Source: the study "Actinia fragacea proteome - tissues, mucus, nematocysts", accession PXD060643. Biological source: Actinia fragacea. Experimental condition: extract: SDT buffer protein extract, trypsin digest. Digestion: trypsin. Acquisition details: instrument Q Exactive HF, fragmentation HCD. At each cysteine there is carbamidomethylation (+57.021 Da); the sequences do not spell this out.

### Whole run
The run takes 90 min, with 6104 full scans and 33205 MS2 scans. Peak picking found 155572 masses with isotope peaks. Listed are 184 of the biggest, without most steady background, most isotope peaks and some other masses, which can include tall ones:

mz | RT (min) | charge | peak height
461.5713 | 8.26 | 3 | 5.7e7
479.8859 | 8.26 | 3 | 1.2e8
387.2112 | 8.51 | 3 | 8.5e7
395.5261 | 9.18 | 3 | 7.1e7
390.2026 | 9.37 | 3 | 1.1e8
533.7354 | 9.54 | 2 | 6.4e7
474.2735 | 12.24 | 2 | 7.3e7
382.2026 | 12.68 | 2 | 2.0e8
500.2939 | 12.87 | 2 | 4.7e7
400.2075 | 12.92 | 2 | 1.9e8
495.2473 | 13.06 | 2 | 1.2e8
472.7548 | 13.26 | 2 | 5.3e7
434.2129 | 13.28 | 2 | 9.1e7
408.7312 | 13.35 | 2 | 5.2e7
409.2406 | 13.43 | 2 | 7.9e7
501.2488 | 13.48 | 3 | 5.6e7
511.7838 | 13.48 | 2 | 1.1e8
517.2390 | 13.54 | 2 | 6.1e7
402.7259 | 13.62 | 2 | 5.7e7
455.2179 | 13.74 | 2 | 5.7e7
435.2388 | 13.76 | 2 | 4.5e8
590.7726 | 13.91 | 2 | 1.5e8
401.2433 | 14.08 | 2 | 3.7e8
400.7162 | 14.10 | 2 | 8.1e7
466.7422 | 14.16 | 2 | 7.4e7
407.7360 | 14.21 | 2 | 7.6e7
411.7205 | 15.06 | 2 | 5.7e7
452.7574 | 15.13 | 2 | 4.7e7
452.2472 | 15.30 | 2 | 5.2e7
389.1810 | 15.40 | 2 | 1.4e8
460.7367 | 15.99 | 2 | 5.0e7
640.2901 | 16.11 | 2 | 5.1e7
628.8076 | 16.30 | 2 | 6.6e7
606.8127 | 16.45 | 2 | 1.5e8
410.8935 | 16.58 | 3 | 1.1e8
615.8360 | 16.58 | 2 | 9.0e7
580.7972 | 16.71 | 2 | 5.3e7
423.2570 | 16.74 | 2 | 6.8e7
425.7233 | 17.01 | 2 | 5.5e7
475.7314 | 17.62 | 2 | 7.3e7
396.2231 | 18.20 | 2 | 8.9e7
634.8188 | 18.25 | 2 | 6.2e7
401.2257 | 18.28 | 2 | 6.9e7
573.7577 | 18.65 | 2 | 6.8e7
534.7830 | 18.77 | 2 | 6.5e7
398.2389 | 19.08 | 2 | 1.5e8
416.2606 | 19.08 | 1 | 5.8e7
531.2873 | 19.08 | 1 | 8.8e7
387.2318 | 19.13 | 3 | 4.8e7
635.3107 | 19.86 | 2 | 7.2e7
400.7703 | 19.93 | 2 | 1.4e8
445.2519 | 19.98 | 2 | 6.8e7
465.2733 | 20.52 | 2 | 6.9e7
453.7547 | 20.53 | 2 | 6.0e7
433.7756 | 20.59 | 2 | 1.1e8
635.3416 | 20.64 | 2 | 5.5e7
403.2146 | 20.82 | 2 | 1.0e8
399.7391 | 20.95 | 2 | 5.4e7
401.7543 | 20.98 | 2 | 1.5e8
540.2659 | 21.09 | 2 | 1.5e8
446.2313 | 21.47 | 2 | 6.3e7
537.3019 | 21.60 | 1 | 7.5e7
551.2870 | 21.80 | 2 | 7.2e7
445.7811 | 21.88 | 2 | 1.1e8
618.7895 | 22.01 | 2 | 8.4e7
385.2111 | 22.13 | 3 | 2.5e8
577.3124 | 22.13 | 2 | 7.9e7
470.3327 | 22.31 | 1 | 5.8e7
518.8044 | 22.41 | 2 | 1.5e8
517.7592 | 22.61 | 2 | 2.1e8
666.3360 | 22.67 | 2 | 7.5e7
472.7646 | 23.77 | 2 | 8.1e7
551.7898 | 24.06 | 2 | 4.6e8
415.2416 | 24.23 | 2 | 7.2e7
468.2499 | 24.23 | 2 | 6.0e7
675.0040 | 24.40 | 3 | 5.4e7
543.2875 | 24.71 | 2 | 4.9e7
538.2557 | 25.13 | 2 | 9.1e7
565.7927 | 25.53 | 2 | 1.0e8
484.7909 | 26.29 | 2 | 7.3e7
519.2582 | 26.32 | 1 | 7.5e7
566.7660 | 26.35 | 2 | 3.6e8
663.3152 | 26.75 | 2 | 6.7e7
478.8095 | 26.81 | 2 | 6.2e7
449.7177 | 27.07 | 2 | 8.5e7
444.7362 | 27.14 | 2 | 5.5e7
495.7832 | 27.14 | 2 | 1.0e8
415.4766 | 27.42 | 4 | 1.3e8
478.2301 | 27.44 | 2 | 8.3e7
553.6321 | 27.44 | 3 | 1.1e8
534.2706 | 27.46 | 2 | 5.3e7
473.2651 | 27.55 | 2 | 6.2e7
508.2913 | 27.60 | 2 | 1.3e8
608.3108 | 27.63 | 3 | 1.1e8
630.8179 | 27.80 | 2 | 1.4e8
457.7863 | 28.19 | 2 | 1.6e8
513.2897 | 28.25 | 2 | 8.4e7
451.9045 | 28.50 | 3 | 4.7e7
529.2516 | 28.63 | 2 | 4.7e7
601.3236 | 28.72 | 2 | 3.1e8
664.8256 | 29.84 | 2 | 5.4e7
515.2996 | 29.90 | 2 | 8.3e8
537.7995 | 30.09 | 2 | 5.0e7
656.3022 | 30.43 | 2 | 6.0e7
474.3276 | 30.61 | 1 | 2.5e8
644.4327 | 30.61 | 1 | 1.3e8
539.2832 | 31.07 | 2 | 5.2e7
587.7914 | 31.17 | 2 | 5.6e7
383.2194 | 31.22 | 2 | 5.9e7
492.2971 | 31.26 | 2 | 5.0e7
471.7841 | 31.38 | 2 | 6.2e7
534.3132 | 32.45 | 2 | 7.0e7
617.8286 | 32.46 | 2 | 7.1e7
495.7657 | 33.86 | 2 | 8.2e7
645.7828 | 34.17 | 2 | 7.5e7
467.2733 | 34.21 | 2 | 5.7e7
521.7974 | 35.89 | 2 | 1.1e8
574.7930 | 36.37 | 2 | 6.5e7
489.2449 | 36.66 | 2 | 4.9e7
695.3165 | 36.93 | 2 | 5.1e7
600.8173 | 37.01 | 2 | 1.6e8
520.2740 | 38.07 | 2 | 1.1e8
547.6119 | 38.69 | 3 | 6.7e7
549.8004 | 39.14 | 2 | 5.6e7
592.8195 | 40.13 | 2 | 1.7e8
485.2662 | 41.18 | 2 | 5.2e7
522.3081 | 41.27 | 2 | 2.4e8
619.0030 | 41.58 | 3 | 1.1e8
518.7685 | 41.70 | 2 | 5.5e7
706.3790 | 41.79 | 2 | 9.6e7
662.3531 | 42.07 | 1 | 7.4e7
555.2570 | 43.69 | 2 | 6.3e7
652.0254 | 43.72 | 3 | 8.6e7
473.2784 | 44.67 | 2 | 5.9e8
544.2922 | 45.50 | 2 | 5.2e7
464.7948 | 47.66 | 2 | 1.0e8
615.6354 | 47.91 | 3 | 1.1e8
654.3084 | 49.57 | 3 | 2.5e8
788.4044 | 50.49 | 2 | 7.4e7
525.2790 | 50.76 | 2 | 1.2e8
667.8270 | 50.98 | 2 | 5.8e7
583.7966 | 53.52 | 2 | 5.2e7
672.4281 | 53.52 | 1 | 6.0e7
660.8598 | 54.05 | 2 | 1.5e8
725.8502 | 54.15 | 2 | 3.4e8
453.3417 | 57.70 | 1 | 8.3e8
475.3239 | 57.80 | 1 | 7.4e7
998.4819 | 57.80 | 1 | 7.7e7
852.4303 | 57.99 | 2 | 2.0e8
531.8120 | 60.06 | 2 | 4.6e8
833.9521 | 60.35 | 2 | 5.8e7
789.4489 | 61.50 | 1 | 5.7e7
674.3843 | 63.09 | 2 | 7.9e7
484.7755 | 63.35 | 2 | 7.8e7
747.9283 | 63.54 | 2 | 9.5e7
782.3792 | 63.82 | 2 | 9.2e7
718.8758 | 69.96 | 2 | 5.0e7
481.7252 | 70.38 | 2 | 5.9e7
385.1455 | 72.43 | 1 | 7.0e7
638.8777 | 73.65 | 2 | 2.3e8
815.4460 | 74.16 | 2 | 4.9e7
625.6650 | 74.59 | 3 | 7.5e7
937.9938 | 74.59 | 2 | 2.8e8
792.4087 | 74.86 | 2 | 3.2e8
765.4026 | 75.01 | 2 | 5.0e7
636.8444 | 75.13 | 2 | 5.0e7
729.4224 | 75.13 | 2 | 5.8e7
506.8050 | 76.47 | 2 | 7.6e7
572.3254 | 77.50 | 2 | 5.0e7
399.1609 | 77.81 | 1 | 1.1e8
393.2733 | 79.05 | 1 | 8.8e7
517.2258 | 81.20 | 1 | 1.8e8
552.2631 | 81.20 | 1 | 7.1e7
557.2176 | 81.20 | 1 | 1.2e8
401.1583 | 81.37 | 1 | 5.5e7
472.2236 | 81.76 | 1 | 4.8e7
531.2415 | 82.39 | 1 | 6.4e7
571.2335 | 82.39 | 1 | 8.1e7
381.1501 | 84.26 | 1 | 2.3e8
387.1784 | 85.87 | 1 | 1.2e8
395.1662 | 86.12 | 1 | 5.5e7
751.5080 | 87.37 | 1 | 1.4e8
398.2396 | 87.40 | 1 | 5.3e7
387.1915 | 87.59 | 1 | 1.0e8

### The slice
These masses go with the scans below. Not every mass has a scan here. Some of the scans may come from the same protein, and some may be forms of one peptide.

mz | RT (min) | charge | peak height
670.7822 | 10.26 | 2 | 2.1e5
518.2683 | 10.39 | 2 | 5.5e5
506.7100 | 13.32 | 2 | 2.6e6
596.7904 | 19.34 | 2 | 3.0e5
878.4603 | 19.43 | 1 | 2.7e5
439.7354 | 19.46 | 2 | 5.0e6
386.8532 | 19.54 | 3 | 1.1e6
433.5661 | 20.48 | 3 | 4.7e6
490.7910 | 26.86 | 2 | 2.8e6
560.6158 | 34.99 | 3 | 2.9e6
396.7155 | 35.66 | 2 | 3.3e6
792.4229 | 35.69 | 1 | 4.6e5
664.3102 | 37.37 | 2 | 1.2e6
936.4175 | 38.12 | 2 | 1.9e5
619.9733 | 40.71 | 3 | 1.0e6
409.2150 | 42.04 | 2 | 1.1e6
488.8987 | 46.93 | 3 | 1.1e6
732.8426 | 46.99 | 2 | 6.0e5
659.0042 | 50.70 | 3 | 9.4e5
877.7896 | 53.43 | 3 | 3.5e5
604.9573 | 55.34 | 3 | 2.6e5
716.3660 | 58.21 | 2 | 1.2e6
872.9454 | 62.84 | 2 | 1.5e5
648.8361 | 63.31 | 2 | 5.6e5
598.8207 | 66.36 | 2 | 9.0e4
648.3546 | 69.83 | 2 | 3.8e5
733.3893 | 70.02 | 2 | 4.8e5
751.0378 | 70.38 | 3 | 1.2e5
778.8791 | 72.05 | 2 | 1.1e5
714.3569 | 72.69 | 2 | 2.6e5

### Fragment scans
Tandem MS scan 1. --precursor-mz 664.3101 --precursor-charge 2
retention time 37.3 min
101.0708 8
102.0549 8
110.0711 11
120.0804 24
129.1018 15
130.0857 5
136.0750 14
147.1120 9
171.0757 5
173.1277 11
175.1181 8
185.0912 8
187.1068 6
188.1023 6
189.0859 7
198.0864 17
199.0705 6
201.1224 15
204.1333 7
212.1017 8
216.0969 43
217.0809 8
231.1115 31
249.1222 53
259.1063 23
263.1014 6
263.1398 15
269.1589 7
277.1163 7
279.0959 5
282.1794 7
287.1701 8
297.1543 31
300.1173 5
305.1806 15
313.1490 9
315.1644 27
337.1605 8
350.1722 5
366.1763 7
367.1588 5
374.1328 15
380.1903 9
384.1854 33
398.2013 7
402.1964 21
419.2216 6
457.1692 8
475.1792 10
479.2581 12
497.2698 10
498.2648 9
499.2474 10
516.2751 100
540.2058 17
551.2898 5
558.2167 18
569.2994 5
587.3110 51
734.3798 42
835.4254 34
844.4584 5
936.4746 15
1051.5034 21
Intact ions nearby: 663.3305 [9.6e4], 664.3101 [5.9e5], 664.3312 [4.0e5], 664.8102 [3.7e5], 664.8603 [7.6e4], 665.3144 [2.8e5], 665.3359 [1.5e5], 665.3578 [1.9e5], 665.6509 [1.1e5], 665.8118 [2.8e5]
Candidate: EFDTTFAPNTGK (confidence 0.99)
Peak identities: a1 (102.05) | imm(F) (120.08) | y1-H2O (129.10) | y1-NH3 (130.09) | y1 (147.11) | y2-NH3 (187.11) | NT-CO internal (188.10) | DT-CO internal (189.09) | NT-H2O internal (198.09) | DT-H2O internal (199.07) | y2 (204.13) | PN internal (212.10) | NT internal (216.10) | DT internal (217.08) | a2 (249.12) | b2-H2O (259.11) | FD internal (263.10) | b2 (277.12) | y3-H2O (287.17) | y3 (305.18) | PNT internal (313.15) | TTF internal (350.17) | b3-H2O (374.13) | APNT internal (384.19) | y4-NH3 (402.20) | y4 (419.22) | b4-H2O (475.18) | y5-H2O (498.26) | y5-NH3 (499.25) | y5 (516.28) | y6-H2O (569.30) | y6 (587.31) | y7 (734.38) | y8 (835.43) | y9 (936.47) | y10 (1051.50)

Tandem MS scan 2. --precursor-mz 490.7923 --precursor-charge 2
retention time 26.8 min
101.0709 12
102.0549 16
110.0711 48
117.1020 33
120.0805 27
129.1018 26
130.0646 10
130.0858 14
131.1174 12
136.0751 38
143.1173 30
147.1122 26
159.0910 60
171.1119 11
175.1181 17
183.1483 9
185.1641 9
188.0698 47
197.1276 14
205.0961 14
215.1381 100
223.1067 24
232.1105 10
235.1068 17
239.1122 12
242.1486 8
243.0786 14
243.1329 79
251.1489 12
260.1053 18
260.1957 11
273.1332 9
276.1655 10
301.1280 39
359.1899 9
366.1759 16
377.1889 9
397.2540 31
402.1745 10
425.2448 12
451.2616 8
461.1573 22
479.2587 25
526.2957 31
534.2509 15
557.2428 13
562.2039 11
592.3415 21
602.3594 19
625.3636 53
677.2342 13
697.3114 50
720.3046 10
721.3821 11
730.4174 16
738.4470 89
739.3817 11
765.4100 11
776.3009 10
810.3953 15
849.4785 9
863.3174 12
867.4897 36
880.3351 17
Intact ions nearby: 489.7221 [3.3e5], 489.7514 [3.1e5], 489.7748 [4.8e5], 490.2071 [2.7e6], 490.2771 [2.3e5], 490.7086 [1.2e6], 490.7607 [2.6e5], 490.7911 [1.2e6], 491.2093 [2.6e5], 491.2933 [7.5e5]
Candidate: LEIVEHLK (confidence 0.99)
Peak identities: imm(E) (102.05) | imm(H) (110.07) | y1-H2O (129.10) | y1-NH3 (130.09) | y1 (147.11) | a2 (215.14) | b2 (243.13) | y2 (260.20) | VEH internal (366.18) | y3 (397.25) | y7-H2O++ (425.24) | IVEH internal (479.26) | y4 (526.30) | y5 (625.36) | b6 (721.38) | y6 (738.45) | y7-H2O (849.48) | y7 (867.49)

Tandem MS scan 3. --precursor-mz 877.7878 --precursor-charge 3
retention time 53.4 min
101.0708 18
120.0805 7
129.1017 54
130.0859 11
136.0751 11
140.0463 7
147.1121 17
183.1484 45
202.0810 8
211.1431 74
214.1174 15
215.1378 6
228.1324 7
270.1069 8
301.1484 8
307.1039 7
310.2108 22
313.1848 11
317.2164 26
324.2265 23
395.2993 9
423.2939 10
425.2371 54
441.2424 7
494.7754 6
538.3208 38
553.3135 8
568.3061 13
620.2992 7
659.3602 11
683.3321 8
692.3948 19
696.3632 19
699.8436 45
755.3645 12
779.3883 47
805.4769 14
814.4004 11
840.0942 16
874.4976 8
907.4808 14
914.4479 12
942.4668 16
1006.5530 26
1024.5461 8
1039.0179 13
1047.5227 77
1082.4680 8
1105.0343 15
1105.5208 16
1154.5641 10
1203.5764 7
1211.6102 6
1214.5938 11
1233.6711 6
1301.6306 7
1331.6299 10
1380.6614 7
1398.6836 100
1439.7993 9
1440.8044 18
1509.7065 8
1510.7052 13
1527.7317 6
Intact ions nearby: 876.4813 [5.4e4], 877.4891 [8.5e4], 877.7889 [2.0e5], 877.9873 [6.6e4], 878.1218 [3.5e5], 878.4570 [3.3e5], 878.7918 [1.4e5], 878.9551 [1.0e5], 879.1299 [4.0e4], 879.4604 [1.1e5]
Candidate: IPIVDPGISNVQPSGSYKPYSDGLK (confidence 0.95)
Peak identities: imm(Q) (101.07) | y1-H2O (129.10) | y1-NH3 (130.09) | imm(Y) (136.08) | y1 (147.11) | a2 (183.15) | SN internal (202.08) | b2 (211.14) | NV internal (214.12) | VQ internal (228.13) | DPG internal (270.11) | SNV internal (301.15) | PIV internal (310.21) | y3 (317.22) | b3 (324.23) | a4 (395.30) | b4 (423.29) | PIVD internal (425.24) | b5 (538.32) | PGISNV internal (568.31) | PSGSYK internal (620.30) | b7 (692.39) | y13++ (699.84) | y14-NH3++ (755.36) | y7 (779.39) | b8 (805.48) | y24+++ (840.09) | b9-H2O (874.50) | y8 (907.48) | b10 (1006.55) | y20-NH3++ (1039.02) | y20++ (1047.52) | y21++ (1105.03) | y22++ (1154.56) | y11 (1214.59) | b12 (1233.67) | y12 (1301.63) | y13-H2O (1380.66) | y13 (1398.68) | y14-NH3 (1509.71) | y14-NH3 iso1 (1510.71)

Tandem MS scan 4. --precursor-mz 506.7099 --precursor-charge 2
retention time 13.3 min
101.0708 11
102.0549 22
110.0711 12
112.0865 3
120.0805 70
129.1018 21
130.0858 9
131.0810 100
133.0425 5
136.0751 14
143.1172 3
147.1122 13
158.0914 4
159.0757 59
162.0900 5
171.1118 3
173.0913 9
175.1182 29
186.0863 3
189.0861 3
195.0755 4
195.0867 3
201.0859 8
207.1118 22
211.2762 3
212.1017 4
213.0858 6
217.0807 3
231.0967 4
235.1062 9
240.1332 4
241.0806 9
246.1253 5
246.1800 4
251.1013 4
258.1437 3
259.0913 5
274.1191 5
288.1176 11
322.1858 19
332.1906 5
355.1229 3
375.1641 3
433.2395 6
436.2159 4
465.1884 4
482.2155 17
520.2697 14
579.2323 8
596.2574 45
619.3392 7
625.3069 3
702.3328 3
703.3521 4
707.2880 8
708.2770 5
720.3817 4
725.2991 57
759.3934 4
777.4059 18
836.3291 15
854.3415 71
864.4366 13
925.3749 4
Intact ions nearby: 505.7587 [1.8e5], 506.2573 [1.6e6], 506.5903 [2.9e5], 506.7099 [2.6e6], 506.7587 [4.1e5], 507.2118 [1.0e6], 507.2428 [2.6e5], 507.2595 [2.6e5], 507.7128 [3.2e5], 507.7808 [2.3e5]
Candidate: SAEENCFR (confidence 0.99)
Peak identities: imm(E) (102.05) | imm(R-NH3) (112.09) | imm(F) (120.08) | a2 (131.08) | imm(C(cam)) (133.04) | y1-NH3 (158.09) | b2 (159.08) | AE-CO internal (173.09) | y1 (175.12) | AE internal (201.09) | EE-CO internal (231.10) | EE-H2O internal (241.08) | EE internal (259.09) | b3 (288.12) | y2 (322.19) | y3-NH3 (465.19) | y3 (482.22) | y4-NH3 (579.23) | y4 (596.26) | y5-H2O (707.29) | y5-NH3 (708.28) | y5 (725.30) | y6-H2O (836.33) | y6 (854.34) | y7 (925.37)

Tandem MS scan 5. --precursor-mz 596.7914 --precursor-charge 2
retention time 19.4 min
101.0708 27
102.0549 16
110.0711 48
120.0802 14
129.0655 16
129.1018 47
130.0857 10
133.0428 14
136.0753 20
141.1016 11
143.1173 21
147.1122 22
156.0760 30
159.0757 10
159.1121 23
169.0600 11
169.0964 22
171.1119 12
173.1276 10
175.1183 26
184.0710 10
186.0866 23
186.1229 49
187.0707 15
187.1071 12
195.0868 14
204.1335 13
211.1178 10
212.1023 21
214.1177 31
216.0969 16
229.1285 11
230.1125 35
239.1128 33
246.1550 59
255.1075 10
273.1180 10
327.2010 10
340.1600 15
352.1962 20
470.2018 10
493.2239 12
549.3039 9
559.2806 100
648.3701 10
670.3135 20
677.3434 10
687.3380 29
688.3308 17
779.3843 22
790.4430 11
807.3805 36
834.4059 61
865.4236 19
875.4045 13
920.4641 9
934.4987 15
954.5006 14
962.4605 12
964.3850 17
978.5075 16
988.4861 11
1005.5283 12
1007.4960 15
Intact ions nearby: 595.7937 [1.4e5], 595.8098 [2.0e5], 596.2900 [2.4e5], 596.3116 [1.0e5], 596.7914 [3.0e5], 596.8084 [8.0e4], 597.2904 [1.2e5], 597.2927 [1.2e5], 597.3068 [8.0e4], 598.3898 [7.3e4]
Candidate: ANSLSNLDSSGK (confidence 0.90)
Peak identities: y1-H2O (129.10) | y1-NH3 (130.09) | y1 (147.11) | b2-NH3 (169.06) | b2 (186.09) | y2-H2O (186.12) | y2-NH3 (187.11) | y2 (204.13) | b3-H2O (255.11) | b3 (273.12) | y5 (493.22) | y8 (807.38) | y9 (920.46) | y10 (1007.50)

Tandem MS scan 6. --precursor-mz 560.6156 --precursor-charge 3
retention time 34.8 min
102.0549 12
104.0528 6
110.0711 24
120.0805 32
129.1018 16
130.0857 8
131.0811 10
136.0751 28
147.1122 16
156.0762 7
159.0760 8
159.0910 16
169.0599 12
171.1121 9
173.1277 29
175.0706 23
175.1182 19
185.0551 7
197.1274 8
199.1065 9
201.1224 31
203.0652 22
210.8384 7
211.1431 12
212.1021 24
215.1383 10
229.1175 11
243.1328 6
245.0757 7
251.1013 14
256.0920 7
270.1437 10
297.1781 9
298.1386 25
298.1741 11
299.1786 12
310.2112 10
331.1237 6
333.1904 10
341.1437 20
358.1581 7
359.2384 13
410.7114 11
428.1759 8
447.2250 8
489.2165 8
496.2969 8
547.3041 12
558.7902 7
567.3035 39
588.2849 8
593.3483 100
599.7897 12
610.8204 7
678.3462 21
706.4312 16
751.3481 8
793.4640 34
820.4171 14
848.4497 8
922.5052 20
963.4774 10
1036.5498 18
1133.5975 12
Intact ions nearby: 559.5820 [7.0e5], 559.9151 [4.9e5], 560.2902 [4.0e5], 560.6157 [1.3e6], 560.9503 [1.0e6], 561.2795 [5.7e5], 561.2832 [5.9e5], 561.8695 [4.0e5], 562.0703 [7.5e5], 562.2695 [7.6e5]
Candidate: DSLSGSPNESLPHALR (confidence 0.99)
Peak identities: imm(E) (102.05) | imm(H) (110.07) | SL-CO internal (173.13) | a2 (175.07) | y1 (175.12) | b2-H2O (185.06) | SL internal (201.12) | b2 (203.07) | LP internal (211.14) | PN internal (212.10) | y5++ (297.18) | b3-H2O (298.14) | SLP internal (298.17) | NES internal (331.12) | PNE internal (341.14) | y3 (359.24) | SPNE internal (428.18) | y4 (496.30) | y10-NH3++ (558.79) | y10++ (567.30) | y5 (593.35) | y11++ (610.82) | y6 (706.43) | y7 (793.46) | y8 (922.51) | y9 (1036.55) | y10 (1133.60)

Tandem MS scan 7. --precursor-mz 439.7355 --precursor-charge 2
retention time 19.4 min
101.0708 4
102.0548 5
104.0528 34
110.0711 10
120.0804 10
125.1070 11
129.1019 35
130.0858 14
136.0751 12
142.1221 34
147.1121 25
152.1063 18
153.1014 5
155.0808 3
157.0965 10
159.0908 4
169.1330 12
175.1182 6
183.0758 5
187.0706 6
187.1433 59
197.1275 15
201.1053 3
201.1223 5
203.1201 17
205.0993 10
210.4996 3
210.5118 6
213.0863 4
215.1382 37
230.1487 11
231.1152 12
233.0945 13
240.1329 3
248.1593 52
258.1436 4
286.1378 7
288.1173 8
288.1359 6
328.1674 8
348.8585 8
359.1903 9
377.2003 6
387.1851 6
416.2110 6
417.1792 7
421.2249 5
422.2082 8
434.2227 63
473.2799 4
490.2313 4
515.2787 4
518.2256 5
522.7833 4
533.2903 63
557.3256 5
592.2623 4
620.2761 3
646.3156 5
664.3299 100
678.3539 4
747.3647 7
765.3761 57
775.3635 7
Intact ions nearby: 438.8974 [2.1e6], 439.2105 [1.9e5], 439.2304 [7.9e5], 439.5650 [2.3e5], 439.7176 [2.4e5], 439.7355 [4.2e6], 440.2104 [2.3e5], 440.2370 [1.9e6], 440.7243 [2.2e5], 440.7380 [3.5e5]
Candidate: LTMVGETK (confidence 0.99)
Peak identities: imm(E) (102.05) | imm(M) (104.05) | y1-H2O (129.10) | y1-NH3 (130.09) | y1 (147.11) | VG internal (157.10) | GE internal (187.07) | a2 (187.14) | b2-H2O (197.13) | MV-CO internal (203.12) | TM-CO internal (205.10) | b2 (215.14) | y2-H2O (230.15) | MV internal (231.12) | TM internal (233.09) | y2 (248.16) | y5-H2O++ (258.14) | VGE internal (286.14) | GET internal (288.12) | MVG internal (288.14) | b3-H2O (328.17) | y3-H2O (359.19) | y3 (377.20) | VGET internal (387.19) | y4-H2O (416.21) | MVGE internal (417.18) | y4 (434.22) | y5-H2O (515.28) | y5 (533.29) | y6-H2O (646.32) | y6 (664.33) | y7-H2O (747.36) | y7 (765.38)

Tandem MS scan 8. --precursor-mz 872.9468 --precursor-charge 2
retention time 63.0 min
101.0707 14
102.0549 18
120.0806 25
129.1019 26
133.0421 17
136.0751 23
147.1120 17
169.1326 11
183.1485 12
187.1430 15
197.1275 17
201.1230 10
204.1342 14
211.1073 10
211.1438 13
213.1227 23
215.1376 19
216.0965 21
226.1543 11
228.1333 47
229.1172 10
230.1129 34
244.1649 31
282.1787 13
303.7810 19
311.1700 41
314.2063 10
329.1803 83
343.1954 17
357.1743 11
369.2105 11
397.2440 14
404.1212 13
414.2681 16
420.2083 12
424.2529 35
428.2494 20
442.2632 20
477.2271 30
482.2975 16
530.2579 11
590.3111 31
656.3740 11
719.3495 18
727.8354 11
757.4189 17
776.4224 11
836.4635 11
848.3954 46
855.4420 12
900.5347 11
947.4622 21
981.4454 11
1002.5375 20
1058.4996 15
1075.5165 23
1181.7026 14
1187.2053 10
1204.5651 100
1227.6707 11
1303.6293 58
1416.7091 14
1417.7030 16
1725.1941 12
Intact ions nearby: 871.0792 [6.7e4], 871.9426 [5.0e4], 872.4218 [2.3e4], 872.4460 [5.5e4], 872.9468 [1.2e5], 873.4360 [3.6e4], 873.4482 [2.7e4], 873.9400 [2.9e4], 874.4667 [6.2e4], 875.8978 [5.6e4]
Candidate: INTLVEQVEELGSEGK (confidence 0.99)
Peak identities: imm(Q) (101.07) | imm(E) (102.05) | y1-H2O (129.10) | y1 (147.11) | TL-CO internal (187.14) | TL-H2O internal (197.13) | VE-CO internal (201.12) | y2 (204.13) | b2-NH3 (211.11) | TL internal (215.14) | NT internal (216.10) | b2 (228.13) | VE internal (229.12) | b3-H2O (311.17) | TLV internal (314.21) | b3 (329.18) | VEQ internal (357.17) | a4 (414.27) | y4 (420.21) | b4-H2O (424.25) | NTLV internal (428.25) | b4 (442.26) | y5 (477.23) | y6 (590.31) | y7 (719.35) | y8 (848.40) | y9 (947.46) | y10-NH3 (1058.50) | y10 (1075.52) | y11 (1204.57) | y12 (1303.63) | y13 (1416.71) | y13 iso1 (1417.70)

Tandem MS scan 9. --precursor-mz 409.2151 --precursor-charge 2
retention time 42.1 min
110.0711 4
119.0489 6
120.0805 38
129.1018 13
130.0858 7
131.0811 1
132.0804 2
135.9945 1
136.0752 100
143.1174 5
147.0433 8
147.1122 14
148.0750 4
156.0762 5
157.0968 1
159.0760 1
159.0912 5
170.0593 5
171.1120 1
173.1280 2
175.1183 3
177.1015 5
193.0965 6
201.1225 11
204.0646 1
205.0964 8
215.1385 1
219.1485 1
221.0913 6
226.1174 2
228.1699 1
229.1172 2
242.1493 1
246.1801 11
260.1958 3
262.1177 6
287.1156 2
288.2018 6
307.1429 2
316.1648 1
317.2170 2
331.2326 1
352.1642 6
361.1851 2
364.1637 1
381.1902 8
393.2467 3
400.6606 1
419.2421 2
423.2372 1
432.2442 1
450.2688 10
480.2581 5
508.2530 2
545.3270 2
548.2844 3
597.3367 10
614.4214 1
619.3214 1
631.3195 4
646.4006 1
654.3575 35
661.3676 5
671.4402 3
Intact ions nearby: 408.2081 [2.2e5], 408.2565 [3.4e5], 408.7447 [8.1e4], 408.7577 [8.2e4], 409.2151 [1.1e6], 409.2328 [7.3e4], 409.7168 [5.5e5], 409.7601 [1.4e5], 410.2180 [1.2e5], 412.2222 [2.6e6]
Candidate: YGFGFVK (confidence 0.99)
Peak identities: imm(F) (120.08) | y1-H2O (129.10) | y1-NH3 (130.09) | imm(Y) (136.08) | y1 (147.11) | GF-CO internal (177.10) | a2 (193.10) | GF internal (205.10) | b2 (221.09) | y2-H2O (228.17) | y2 (246.18) | GFG internal (262.12) | FGF internal (352.16) | y3 (393.25) | y4 (450.27) | y5 (597.34) | y6 (654.36)

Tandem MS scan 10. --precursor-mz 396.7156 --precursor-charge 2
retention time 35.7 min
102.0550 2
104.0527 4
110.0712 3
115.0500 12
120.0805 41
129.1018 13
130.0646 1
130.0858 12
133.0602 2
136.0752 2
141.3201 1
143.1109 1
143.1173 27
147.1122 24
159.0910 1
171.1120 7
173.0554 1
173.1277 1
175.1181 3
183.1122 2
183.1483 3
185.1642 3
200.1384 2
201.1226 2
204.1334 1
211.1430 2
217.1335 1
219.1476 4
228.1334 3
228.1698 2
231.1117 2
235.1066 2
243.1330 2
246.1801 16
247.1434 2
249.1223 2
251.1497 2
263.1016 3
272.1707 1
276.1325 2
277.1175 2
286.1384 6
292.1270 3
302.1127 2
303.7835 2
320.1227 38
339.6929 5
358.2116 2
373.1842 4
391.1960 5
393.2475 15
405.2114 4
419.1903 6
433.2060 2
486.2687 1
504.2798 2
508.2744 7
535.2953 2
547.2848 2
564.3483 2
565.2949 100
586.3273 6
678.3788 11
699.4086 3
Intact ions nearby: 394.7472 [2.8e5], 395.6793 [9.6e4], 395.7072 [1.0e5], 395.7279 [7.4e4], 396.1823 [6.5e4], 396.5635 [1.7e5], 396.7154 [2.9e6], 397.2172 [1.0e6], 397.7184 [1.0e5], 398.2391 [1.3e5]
Candidate: GGLGDFVK (confidence 0.99)
Peak identities: b2 (115.05) | imm(F) (120.08) | y1-H2O (129.10) | y1-NH3 (130.09) | GL-CO internal (143.12) | y1 (147.11) | GL internal (171.11) | GD internal (173.06) | a3 (200.14) | FV-CO internal (219.15) | b3 (228.13) | y2-H2O (228.17) | DF-CO internal (235.11) | y2 (246.18) | FV internal (247.14) | DF internal (263.10) | LGD internal (286.14) | GDF internal (320.12) | y6++ (339.69) | y3 (393.25) | GDFV internal (419.19) | LGDF internal (433.21) | y4 (508.27) | y5-H2O (547.28) | y5 (565.29) | y6 (678.38)

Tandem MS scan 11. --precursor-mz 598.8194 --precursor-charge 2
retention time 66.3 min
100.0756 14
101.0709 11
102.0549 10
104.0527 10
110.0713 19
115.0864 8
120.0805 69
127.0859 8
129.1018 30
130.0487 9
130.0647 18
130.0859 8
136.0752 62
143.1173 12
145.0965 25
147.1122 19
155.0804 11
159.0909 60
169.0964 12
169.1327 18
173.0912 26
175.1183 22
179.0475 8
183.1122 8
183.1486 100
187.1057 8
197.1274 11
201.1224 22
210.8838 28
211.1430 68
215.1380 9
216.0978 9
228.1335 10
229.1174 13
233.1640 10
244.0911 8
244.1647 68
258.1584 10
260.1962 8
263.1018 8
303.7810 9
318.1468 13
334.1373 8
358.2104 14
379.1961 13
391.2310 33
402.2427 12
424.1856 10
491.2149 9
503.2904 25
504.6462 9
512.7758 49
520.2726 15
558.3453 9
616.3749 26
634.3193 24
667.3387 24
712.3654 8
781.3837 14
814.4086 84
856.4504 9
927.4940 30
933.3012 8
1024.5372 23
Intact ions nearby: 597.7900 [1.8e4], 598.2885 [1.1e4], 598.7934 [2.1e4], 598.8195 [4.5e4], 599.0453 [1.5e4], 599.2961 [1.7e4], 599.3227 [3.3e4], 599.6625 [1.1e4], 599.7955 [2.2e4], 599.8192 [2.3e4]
Candidate: ATPLFFEFPK (confidence 0.99)
Peak identities: imm(E) (102.05) | imm(F) (120.08) | y1-H2O (129.10) | y1-NH3 (130.09) | a2 (145.10) | y1 (147.11) | b2-H2O (155.08) | b2 (173.09) | y2 (244.16) | PLF internal (358.21) | y3 (391.23) | FFE internal (424.19) | y8++ (512.78) | y4 (520.27) | PLFFE internal (634.32) | y5 (667.34) | PLFFEF internal (781.38) | y6 (814.41) | y7 (927.49) | y8 (1024.54)

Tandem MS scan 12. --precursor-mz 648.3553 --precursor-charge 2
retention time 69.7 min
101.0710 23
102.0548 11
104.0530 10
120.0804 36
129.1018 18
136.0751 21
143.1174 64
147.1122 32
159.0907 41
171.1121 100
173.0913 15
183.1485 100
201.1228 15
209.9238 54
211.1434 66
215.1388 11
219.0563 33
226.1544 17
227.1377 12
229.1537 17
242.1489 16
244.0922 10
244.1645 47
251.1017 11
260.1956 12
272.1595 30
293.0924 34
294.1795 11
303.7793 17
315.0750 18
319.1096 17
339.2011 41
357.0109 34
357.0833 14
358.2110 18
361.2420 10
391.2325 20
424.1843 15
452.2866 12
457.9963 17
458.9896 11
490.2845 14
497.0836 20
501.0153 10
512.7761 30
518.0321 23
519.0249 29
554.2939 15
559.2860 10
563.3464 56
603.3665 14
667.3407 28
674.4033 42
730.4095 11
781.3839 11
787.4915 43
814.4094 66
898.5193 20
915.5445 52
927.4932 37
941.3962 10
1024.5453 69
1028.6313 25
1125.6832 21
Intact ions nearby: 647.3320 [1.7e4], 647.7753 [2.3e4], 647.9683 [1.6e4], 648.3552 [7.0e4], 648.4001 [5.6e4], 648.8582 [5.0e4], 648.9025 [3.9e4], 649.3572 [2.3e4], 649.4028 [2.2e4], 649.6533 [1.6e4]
Relative to scan 11, this peptide measures about 99.07 Da heavier. The peaks in common include that scan's y1, y2, y3, y5, y6, y7, y8 and y8++. Moved by the same mass: scan 11's b2 to 272.16 (b3 here).
Candidate: VATPLFFEFPK (confidence 0.99)
Peak identities: imm(E) (102.05) | imm(F) (120.08) | y1-H2O (129.10) | a2 (143.12) | y1 (147.11) | b2 (171.11) | y2-H2O (226.15) | y2-NH3 (227.14) | y2 (244.16) | b3 (272.16) | PLF internal (358.21) | y3 (391.23) | FFE internal (424.18) | y8++ (512.78) | y9-H2O++ (554.29) | y5 (667.34) | PLFFEF internal (781.38) | y6 (814.41) | y7 (927.49) | y8 (1024.55)

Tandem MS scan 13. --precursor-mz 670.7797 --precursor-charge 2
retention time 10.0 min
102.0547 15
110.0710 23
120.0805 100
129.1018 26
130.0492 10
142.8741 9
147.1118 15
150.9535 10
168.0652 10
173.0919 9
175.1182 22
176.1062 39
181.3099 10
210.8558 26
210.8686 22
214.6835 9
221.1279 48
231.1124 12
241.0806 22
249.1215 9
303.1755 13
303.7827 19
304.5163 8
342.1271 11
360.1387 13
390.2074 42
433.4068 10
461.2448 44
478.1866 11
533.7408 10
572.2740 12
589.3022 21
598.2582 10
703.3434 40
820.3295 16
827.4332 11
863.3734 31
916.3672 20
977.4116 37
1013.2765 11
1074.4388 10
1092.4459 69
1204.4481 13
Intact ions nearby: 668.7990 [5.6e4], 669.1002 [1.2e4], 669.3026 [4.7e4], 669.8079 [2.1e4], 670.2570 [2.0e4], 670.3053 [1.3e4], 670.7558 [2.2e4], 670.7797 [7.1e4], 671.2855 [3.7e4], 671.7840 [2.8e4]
Candidate: FTDNCNQASQR (confidence 0.90)
Peak identities: imm(F) (120.08) | y1 (175.12) | a2 (221.13) | b2-H2O (231.11) | b2 (249.12) | y2 (303.18) | y3 (390.21) | y4 (461.24) | b4 (478.19) | y5-NH3 (572.27) | y5 (589.30) | y6 (703.34) | y7 (863.37) | y8 (977.41) | y9-H2O (1074.44) | y9 (1092.45)

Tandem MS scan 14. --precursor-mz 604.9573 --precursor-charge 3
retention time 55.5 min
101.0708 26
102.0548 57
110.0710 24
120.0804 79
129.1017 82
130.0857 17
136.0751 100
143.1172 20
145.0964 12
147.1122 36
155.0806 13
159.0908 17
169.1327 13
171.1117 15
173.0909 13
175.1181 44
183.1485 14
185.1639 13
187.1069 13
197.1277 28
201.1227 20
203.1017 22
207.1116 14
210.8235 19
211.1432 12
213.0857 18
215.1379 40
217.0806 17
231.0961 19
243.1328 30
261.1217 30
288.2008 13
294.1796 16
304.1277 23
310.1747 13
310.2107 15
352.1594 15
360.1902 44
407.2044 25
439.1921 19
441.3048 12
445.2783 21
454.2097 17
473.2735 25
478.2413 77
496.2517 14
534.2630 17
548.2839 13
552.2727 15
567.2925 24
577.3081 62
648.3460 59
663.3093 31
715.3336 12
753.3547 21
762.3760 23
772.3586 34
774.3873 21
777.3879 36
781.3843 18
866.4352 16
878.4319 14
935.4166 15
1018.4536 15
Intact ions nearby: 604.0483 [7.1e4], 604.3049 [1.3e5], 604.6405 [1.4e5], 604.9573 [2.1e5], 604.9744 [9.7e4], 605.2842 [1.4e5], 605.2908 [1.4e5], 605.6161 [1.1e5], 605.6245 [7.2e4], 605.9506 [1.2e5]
Candidate: DVHSLYGYTEAVATMR (confidence 0.99)
Peak identities: imm(E) (102.05) | imm(H) (110.07) | imm(Y) (136.08) | y1 (175.12) | a2 (187.11) | b3 (352.16) | y3 (407.20) | b4 (439.19) | y4 (478.24) | b5-H2O (534.26) | b5 (552.27) | y5 (577.31) | y6 (648.35) | b6 (715.33) | b7 (772.36) | y7 (777.39) | y8 (878.43) | b8 (935.42) | b9-H2O (1018.45)

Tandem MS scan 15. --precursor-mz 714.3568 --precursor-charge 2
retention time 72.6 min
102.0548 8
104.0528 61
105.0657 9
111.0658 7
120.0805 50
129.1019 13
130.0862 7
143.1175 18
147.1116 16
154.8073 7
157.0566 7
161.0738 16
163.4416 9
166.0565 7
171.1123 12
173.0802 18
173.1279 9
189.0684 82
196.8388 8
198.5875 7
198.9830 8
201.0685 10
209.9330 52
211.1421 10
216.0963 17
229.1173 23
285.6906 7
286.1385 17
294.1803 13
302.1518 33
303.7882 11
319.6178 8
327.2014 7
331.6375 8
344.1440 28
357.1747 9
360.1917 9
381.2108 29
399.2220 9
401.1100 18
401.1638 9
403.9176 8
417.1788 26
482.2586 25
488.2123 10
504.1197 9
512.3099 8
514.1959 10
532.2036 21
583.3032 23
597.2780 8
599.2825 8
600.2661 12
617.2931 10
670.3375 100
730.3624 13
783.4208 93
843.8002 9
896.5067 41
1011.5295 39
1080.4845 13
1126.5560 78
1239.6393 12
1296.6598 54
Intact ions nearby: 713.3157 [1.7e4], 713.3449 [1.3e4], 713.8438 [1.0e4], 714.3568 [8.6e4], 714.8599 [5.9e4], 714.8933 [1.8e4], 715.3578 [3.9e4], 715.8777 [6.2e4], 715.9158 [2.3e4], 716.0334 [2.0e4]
Candidate: MGLDDLLSTTSFK (confidence 0.99)
Peak identities: imm(M) (104.05) | imm(F) (120.08) | y1-H2O (129.10) | y1-NH3 (130.09) | GL-CO internal (143.12) | y1 (147.11) | a2 (161.07) | GL internal (171.11) | b2 (189.07) | LD internal (229.12) | GLD internal (286.14) | y2 (294.18) | b3 (302.15) | LDD internal (344.14) | y3 (381.21) | GLDD internal (401.16) | b4 (417.18) | y4 (482.26) | b5-H2O (514.20) | b5 (532.20) | y5 (583.30) | y6 (670.34) | y7 (783.42) | y8 (896.51) | y9 (1011.53) | y10 (1126.56) | y11 (1239.64) | y12 (1296.66)

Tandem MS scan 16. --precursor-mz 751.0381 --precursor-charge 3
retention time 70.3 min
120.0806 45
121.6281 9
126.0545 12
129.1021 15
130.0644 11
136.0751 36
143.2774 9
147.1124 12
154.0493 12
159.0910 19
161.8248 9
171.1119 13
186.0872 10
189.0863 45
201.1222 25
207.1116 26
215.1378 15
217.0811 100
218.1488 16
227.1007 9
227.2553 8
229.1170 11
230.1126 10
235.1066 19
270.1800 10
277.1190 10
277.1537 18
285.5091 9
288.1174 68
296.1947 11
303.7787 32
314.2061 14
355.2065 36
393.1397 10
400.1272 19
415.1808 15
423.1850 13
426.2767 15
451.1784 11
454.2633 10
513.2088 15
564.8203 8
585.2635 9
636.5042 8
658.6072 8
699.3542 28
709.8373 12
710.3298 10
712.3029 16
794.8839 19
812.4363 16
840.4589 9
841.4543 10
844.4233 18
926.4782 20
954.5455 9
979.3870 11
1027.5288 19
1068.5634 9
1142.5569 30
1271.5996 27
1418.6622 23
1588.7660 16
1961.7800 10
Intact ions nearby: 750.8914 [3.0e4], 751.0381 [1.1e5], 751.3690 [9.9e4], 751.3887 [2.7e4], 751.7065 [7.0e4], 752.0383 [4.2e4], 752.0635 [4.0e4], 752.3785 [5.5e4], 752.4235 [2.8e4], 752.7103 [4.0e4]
Candidate: SEAYLVGLFEDTNLCAIHAK (confidence 0.99)
Peak identities: imm(F) (120.08) | y1-H2O (129.10) | imm(Y) (136.08) | y1 (147.11) | GL internal (171.11) | a2 (189.09) | y2-NH3 (201.12) | AY-CO internal (207.11) | b2 (217.08) | y2 (218.15) | AY internal (235.11) | LVG internal (270.18) | FE internal (277.12) | YL internal (277.15) | b3 (288.12) | y3 (355.21) | a4 (423.19) | b4 (451.18) | y6 (699.35) | y12++ (709.84) | y14++ (794.88) | y7 (812.44) | y15++ (844.42) | y8 (926.48) | y9 (1027.53) | y10 (1142.56) | y11 (1271.60) | y12 (1418.66) | y14 (1588.77)

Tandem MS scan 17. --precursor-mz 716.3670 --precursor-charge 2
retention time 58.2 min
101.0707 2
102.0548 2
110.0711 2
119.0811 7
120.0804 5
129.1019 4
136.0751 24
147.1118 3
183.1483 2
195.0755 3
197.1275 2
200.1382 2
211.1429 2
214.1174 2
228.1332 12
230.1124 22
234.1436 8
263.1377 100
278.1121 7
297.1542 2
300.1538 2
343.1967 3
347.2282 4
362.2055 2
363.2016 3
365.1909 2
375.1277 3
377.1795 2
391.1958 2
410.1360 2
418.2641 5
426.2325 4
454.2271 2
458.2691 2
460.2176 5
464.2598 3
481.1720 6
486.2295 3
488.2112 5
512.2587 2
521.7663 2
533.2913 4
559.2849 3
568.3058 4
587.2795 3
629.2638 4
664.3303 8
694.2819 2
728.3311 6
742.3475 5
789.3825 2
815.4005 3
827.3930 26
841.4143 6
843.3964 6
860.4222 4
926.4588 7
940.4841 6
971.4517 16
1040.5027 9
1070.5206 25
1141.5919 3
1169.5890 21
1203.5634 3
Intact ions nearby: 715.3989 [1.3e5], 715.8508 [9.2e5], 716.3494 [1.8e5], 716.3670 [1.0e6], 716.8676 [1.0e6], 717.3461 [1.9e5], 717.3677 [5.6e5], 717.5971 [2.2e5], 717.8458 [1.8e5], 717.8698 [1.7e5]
Candidate: TQISEFHQVVPF (confidence 0.98)
Peak identities: imm(Q) (101.07) | imm(E) (102.05) | imm(H) (110.07) | imm(F) (120.08) | VP internal (197.13) | QV-CO internal (200.14) | QV internal (228.13) | b2 (230.11) | y2 (263.14) | b3 (343.20) | y3 (362.21) | HQV internal (365.19) | HQVV internal (464.26) | b8++ (486.23) | FHQV internal (512.26) | a7 (815.40) | b7 (843.40) | b8 (971.45) | b9 (1070.52) | a10 (1141.59) | b10 (1169.59)

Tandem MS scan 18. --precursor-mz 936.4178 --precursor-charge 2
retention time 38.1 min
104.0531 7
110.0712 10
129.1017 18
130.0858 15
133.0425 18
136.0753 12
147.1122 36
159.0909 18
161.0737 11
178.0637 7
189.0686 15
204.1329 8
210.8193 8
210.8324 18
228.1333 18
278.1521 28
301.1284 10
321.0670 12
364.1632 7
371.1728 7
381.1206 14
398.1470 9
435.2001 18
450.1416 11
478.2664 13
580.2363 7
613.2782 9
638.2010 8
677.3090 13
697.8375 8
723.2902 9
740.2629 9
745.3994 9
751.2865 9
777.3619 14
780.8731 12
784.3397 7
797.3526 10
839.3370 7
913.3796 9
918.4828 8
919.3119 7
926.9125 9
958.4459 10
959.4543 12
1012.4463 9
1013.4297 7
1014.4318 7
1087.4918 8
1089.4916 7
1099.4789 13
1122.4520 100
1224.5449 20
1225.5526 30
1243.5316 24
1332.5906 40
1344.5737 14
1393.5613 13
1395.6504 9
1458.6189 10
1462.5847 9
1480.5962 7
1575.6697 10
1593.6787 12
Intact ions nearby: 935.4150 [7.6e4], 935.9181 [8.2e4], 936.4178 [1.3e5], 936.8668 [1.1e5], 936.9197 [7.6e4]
Candidate: LNWNTGSSNTSFQAGCK (confidence 0.99)
Peak identities: y1-H2O (129.10) | y1-NH3 (130.09) | imm(C(cam)) (133.04) | y1 (147.11) | imm(W) (159.09) | b2 (228.13) | y3 (364.16) | y4 (435.20) | y7 (797.35) | y9 (1012.45) | y10 (1099.48) | y12 (1243.53) | y13 (1344.57) | y14 (1458.62)

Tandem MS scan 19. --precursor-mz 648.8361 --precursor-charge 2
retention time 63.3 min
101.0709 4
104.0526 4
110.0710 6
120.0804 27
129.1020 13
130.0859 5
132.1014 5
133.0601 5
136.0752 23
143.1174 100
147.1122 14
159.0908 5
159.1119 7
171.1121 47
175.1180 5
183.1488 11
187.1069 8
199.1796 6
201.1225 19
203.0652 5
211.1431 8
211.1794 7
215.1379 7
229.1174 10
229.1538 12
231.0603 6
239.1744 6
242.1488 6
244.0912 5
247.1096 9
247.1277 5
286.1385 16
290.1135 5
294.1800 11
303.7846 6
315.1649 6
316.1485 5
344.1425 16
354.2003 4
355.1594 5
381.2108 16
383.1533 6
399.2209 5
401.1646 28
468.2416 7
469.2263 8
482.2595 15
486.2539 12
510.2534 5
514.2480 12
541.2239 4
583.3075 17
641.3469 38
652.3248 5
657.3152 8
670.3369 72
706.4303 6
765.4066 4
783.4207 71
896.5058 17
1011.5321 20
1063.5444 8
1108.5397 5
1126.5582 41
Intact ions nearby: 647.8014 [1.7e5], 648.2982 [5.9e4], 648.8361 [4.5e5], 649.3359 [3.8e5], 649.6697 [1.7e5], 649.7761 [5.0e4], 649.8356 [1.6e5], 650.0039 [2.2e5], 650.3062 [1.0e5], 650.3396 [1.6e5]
Against scan 15, the neutral mass is about 131.04 Da lighter. Shared peaks include scan 15's y3, y4, y5, y6, y7, y8, y9 and y10. Shifted by that mass: that scan's b3 to 171.11 (b2 here), b4 to 286.14 (b3 here), b5 to 401.16 (b4 here).
Candidate: GLDDLLSTTSFK (confidence 0.99)
Peak identities: imm(F) (120.08) | y1-H2O (129.10) | y1-NH3 (130.09) | a2 (143.12) | y1 (147.11) | b2 (171.11) | LS internal (201.12) | DD-CO internal (203.07) | LD internal (229.12) | DD internal (231.06) | b3 (286.14) | y2 (294.18) | LDD internal (344.14) | y3 (381.21) | b4-H2O (383.15) | b4 (401.16) | y4 (482.26) | a5 (486.25) | b5 (514.25) | y5 (583.31) | y6-H2O (652.32) | y6 (670.34) | y7-H2O (765.41) | y7 (783.42) | y8 (896.51) | y9 (1011.53) | y10-H2O (1108.54) | y10 (1126.56)

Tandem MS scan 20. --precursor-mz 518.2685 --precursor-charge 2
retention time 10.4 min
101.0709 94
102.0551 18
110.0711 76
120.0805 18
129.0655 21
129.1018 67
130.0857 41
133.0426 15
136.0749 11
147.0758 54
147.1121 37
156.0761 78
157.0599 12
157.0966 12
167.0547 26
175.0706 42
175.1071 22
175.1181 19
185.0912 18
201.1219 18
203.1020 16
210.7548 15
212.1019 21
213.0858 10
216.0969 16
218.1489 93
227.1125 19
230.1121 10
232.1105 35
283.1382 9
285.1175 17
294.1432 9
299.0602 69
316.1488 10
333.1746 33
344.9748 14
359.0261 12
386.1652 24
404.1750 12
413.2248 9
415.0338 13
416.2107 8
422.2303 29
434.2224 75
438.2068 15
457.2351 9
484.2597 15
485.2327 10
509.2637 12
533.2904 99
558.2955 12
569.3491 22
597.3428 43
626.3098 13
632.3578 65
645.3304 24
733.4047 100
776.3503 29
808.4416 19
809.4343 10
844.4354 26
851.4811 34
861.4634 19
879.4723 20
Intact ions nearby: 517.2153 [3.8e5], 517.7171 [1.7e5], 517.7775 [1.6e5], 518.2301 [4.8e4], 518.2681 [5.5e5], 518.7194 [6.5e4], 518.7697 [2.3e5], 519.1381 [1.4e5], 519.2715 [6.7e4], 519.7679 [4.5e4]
Candidate: SSQTVVTDAK (confidence 0.99)
Peak identities: imm(Q) (101.07) | y1-H2O (129.10) | y1-NH3 (130.09) | a2 (147.08) | y1 (147.11) | b2-H2O (157.06) | b2 (175.07) | y2-NH3 (201.12) | QT-H2O internal (212.10) | SQ internal (216.10) | y2 (218.15) | QT internal (230.11) | b3-H2O (285.12) | y3-NH3 (316.15) | y3 (333.17) | b4-H2O (386.17) | b4 (404.18) | y4-H2O (416.21) | y8-H2O++ (422.23) | y4 (434.22) | b5-H2O (485.23) | prec-H2O++ (509.26) | y5 (533.29) | y6 (632.36) | y7 (733.40) | y8-NH3 (844.44) | y8 (861.46)

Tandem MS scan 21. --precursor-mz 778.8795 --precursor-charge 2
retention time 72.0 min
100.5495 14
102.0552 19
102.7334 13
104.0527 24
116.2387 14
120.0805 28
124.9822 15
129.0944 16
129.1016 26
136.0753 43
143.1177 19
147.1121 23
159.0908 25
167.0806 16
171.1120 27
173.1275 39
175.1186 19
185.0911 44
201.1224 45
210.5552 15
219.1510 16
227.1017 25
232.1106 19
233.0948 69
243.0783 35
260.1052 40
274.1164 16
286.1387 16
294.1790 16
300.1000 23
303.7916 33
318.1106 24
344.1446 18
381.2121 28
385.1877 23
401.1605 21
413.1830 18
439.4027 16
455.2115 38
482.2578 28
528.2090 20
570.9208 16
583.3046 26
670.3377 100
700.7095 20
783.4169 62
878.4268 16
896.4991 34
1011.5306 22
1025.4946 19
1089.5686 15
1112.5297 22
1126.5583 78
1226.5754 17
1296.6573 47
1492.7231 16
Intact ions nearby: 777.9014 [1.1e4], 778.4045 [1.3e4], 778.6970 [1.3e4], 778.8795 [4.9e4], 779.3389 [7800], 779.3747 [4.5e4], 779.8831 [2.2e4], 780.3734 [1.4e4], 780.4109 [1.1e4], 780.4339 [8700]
Relative to scan 15, this peptide measures about 129.05 Da heavier. The peaks in common include scan 15's y4, y5, y6, y7, y8, y9, y10 and y12. Moved by the same mass: that scan's b2 to 318.11 (b3 here).
Candidate: EMGLDDLLSTTSFK (confidence 0.99)
Peak identities: a1 (102.06) | imm(M) (104.05) | imm(F) (120.08) | y1-H2O (129.10) | GL-CO internal (143.12) | y1 (147.11) | GL internal (171.11) | LS-CO internal (173.13) | LS internal (201.12) | a2 (233.09) | b2-H2O (243.08) | GLD internal (286.14) | y2 (294.18) | b3-H2O (300.10) | b3 (318.11) | LDD internal (344.14) | y3 (381.21) | b4-H2O (413.18) | y4 (482.26) | b5-H2O (528.21) | y5 (583.30) | y6 (670.34) | y7 (783.42) | y8 (896.50) | y9 (1011.53) | y10 (1126.56) | y12 (1296.66)

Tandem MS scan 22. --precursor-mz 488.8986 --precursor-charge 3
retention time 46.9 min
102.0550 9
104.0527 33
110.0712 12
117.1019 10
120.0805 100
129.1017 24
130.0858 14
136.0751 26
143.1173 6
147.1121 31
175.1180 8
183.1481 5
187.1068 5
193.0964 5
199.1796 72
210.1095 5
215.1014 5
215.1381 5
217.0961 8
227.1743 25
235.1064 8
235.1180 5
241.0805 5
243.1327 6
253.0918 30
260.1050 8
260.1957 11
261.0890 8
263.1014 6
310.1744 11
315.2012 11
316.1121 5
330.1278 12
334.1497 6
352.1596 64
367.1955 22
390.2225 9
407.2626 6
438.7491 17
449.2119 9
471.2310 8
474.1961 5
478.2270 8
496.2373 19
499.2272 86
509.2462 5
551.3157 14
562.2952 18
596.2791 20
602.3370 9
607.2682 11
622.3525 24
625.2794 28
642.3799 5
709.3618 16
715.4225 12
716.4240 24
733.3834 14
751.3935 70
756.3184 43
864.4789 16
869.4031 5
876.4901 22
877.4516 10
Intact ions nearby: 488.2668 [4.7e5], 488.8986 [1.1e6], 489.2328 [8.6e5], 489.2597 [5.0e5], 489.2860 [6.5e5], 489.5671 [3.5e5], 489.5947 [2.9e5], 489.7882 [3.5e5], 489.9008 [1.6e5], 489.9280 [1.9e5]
Candidate: DHVFPLMEEGYK (confidence 0.99)
Peak identities: imm(E) (102.06) | imm(M) (104.05) | imm(H) (110.07) | imm(F) (120.08) | y1-H2O (129.10) | y1-NH3 (130.09) | imm(Y) (136.08) | y1 (147.11) | b2 (253.09) | ME internal (261.09) | y2 (310.17) | EEG internal (316.11) | b3-H2O (334.15) | b3 (352.16) | y3 (367.20) | a4 (471.23) | y4-H2O (478.23) | y4 (496.24) | b4 (499.23) | b5 (596.28) | y5-H2O (607.27) | y5 (625.28) | b6 (709.36) | y6 (756.32) | y7 (869.40)

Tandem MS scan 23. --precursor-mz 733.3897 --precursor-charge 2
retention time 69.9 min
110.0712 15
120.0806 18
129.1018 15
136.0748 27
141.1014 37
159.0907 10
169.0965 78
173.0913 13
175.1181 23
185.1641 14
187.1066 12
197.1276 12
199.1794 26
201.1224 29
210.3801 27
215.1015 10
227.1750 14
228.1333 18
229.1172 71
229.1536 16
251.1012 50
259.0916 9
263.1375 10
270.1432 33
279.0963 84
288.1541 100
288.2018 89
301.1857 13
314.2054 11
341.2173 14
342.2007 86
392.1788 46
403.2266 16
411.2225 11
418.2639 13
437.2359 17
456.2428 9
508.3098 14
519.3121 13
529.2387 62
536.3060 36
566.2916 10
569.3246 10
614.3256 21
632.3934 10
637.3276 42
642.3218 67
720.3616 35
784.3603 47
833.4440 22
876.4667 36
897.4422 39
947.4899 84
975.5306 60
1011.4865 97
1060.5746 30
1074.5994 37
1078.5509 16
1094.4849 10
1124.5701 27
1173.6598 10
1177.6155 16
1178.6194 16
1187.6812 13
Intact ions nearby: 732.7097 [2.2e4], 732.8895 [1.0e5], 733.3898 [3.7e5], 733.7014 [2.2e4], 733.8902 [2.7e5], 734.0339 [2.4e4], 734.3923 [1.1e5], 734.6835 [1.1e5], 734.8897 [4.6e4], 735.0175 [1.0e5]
Candidate: DYLVVEDITGTLK (confidence 0.99)
Peak identities: y1-H2O (129.10) | imm(Y) (136.07) | a2 (251.10) | b2 (279.10) | b3 (392.18) | y4 (418.26) | y5 (519.31) | y6 (632.39) | y8 (876.47) | y9 (975.53) | y10 (1074.60) | y11 (1187.68)

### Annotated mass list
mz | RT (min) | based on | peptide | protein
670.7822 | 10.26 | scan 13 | FTDNCNQASQR | Uncharacterized protein LOC116304407 isoform X1 (A0A6P8IS51)
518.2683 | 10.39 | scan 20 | SSQTVVTDAK | Uncharacterized protein LOC116304407 isoform X1 (A0A6P8IS51)
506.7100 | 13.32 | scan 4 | SAEENCFR | Uncharacterized protein LOC116301762 (A0A6P8IJX0)
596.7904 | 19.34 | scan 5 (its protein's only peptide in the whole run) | ANSLSNLDSSGK | Endoplasmic reticulum junction formation protein lunapark (A0A6P8INY7) (rests on one peptide)
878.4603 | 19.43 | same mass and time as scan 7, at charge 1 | LTMVGETK | Uncharacterized protein LOC116301762 (A0A6P8IJX0)
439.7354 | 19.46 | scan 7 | LTMVGETK | Uncharacterized protein LOC116301762 (A0A6P8IJX0)
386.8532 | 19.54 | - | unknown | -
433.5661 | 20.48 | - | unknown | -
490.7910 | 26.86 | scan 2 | LEIVEHLK | Uncharacterized protein LOC116301762 (A0A6P8IJX0)
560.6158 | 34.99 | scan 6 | DSLSGSPNESLPHALR | Elongation factor 1-beta (A0A6P8HZ19)
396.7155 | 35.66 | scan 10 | GGLGDFVK | Lysosomal alpha-glucosidase-like (A0A6P8J4W8)
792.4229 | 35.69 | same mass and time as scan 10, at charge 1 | GGLGDFVK | Lysosomal alpha-glucosidase-like (A0A6P8J4W8)
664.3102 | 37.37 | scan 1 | EFDTTFAPNTGK | Voltage-dependent anion-selective channel protein 2-like (A0A6P8ICS7)
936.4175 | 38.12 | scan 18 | LNWNTGSSNTSFQAGCK | Voltage-dependent anion-selective channel protein 2-like (A0A6P8ICS7)
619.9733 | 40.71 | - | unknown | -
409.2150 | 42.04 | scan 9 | YGFGFVK | Voltage-dependent anion-selective channel protein 2-like (A0A6P8ICS7)
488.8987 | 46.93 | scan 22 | DHVFPLMEEGYK | Uncharacterized protein LOC116301762 (A0A6P8IJX0)
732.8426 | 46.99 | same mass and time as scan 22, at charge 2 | DHVFPLMEEGYK | Uncharacterized protein LOC116301762 (A0A6P8IJX0)
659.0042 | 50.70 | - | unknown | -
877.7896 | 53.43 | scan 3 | IPIVDPGISNVQPSGSYKPYSDGLK | Lysosomal alpha-glucosidase-like (A0A6P8J4W8)
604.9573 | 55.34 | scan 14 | DVHSLYGYTEAVATMR | Lysosomal alpha-glucosidase-like (A0A6P8J4W8)
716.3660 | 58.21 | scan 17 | TQISEFHQVVPF | Lysosomal alpha-glucosidase-like (A0A6P8J4W8)
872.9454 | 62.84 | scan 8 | INTLVEQVEELGSEGK | Luc7-like protein 3 isoform X1 (A0A6P8J1T6)
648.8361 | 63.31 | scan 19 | GLDDLLSTTSFK | Uncharacterized protein LOC116301762 (A0A6P8IJX0)
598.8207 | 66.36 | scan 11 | ATPLFFEFPK | Lysosomal alpha-glucosidase-like (A0A6P8J4W8)
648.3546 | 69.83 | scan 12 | VATPLFFEFPK | Lysosomal alpha-glucosidase-like (A0A6P8J4W8)
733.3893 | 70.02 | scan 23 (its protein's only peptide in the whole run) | DYLVVEDITGTLK | Cubilin-like (A0A6P8GY62) (rests on one peptide)
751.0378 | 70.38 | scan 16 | SEAYLVGLFEDTNLCAIHAK | Histone H3-like (A0A6P8HHT6)
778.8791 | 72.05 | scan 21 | EMGLDDLLSTTSFK | Uncharacterized protein LOC116301762 (A0A6P8IJX0)
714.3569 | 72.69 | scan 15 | MGLDDLLSTTSFK | Uncharacterized protein LOC116301762 (A0A6P8IJX0)

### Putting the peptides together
- Scans 1, 9 and 18: 3 peptides of Voltage-dependent anion-selective channel protein 2-like (LOC116298539, A0A6P8ICS7, Actinia tenebrosa). These scans cover residues 23-29, 99-110 and 209-225 of its 284 residues.
- Scans 2, 4, 7, 15, 19, 21 and 22: 7 peptides of Uncharacterized protein LOC116301762 (LOC116301762, A0A6P8IJX0, Actinia tenebrosa). These scans cover residues 10-17, 193-218, 370-377 and 477-484 of its 557 residues.
- Scans 3, 10, 11, 12, 14 and 17: 6 peptides of Lysosomal alpha-glucosidase-like (LOC116308764, A0A6P8J4W8, Actinia tenebrosa). These scans cover residues 382-389, 400-424, 462-473, 531-546 and 684-694 of its 905 residues.
- Scans 13 and 20: 2 peptides of Uncharacterized protein LOC116304407 isoform X1 (LOC116304407, A0A6P8IS51, Actinia tenebrosa). These scans cover residues 235-244 and 277-287 of its 294 residues.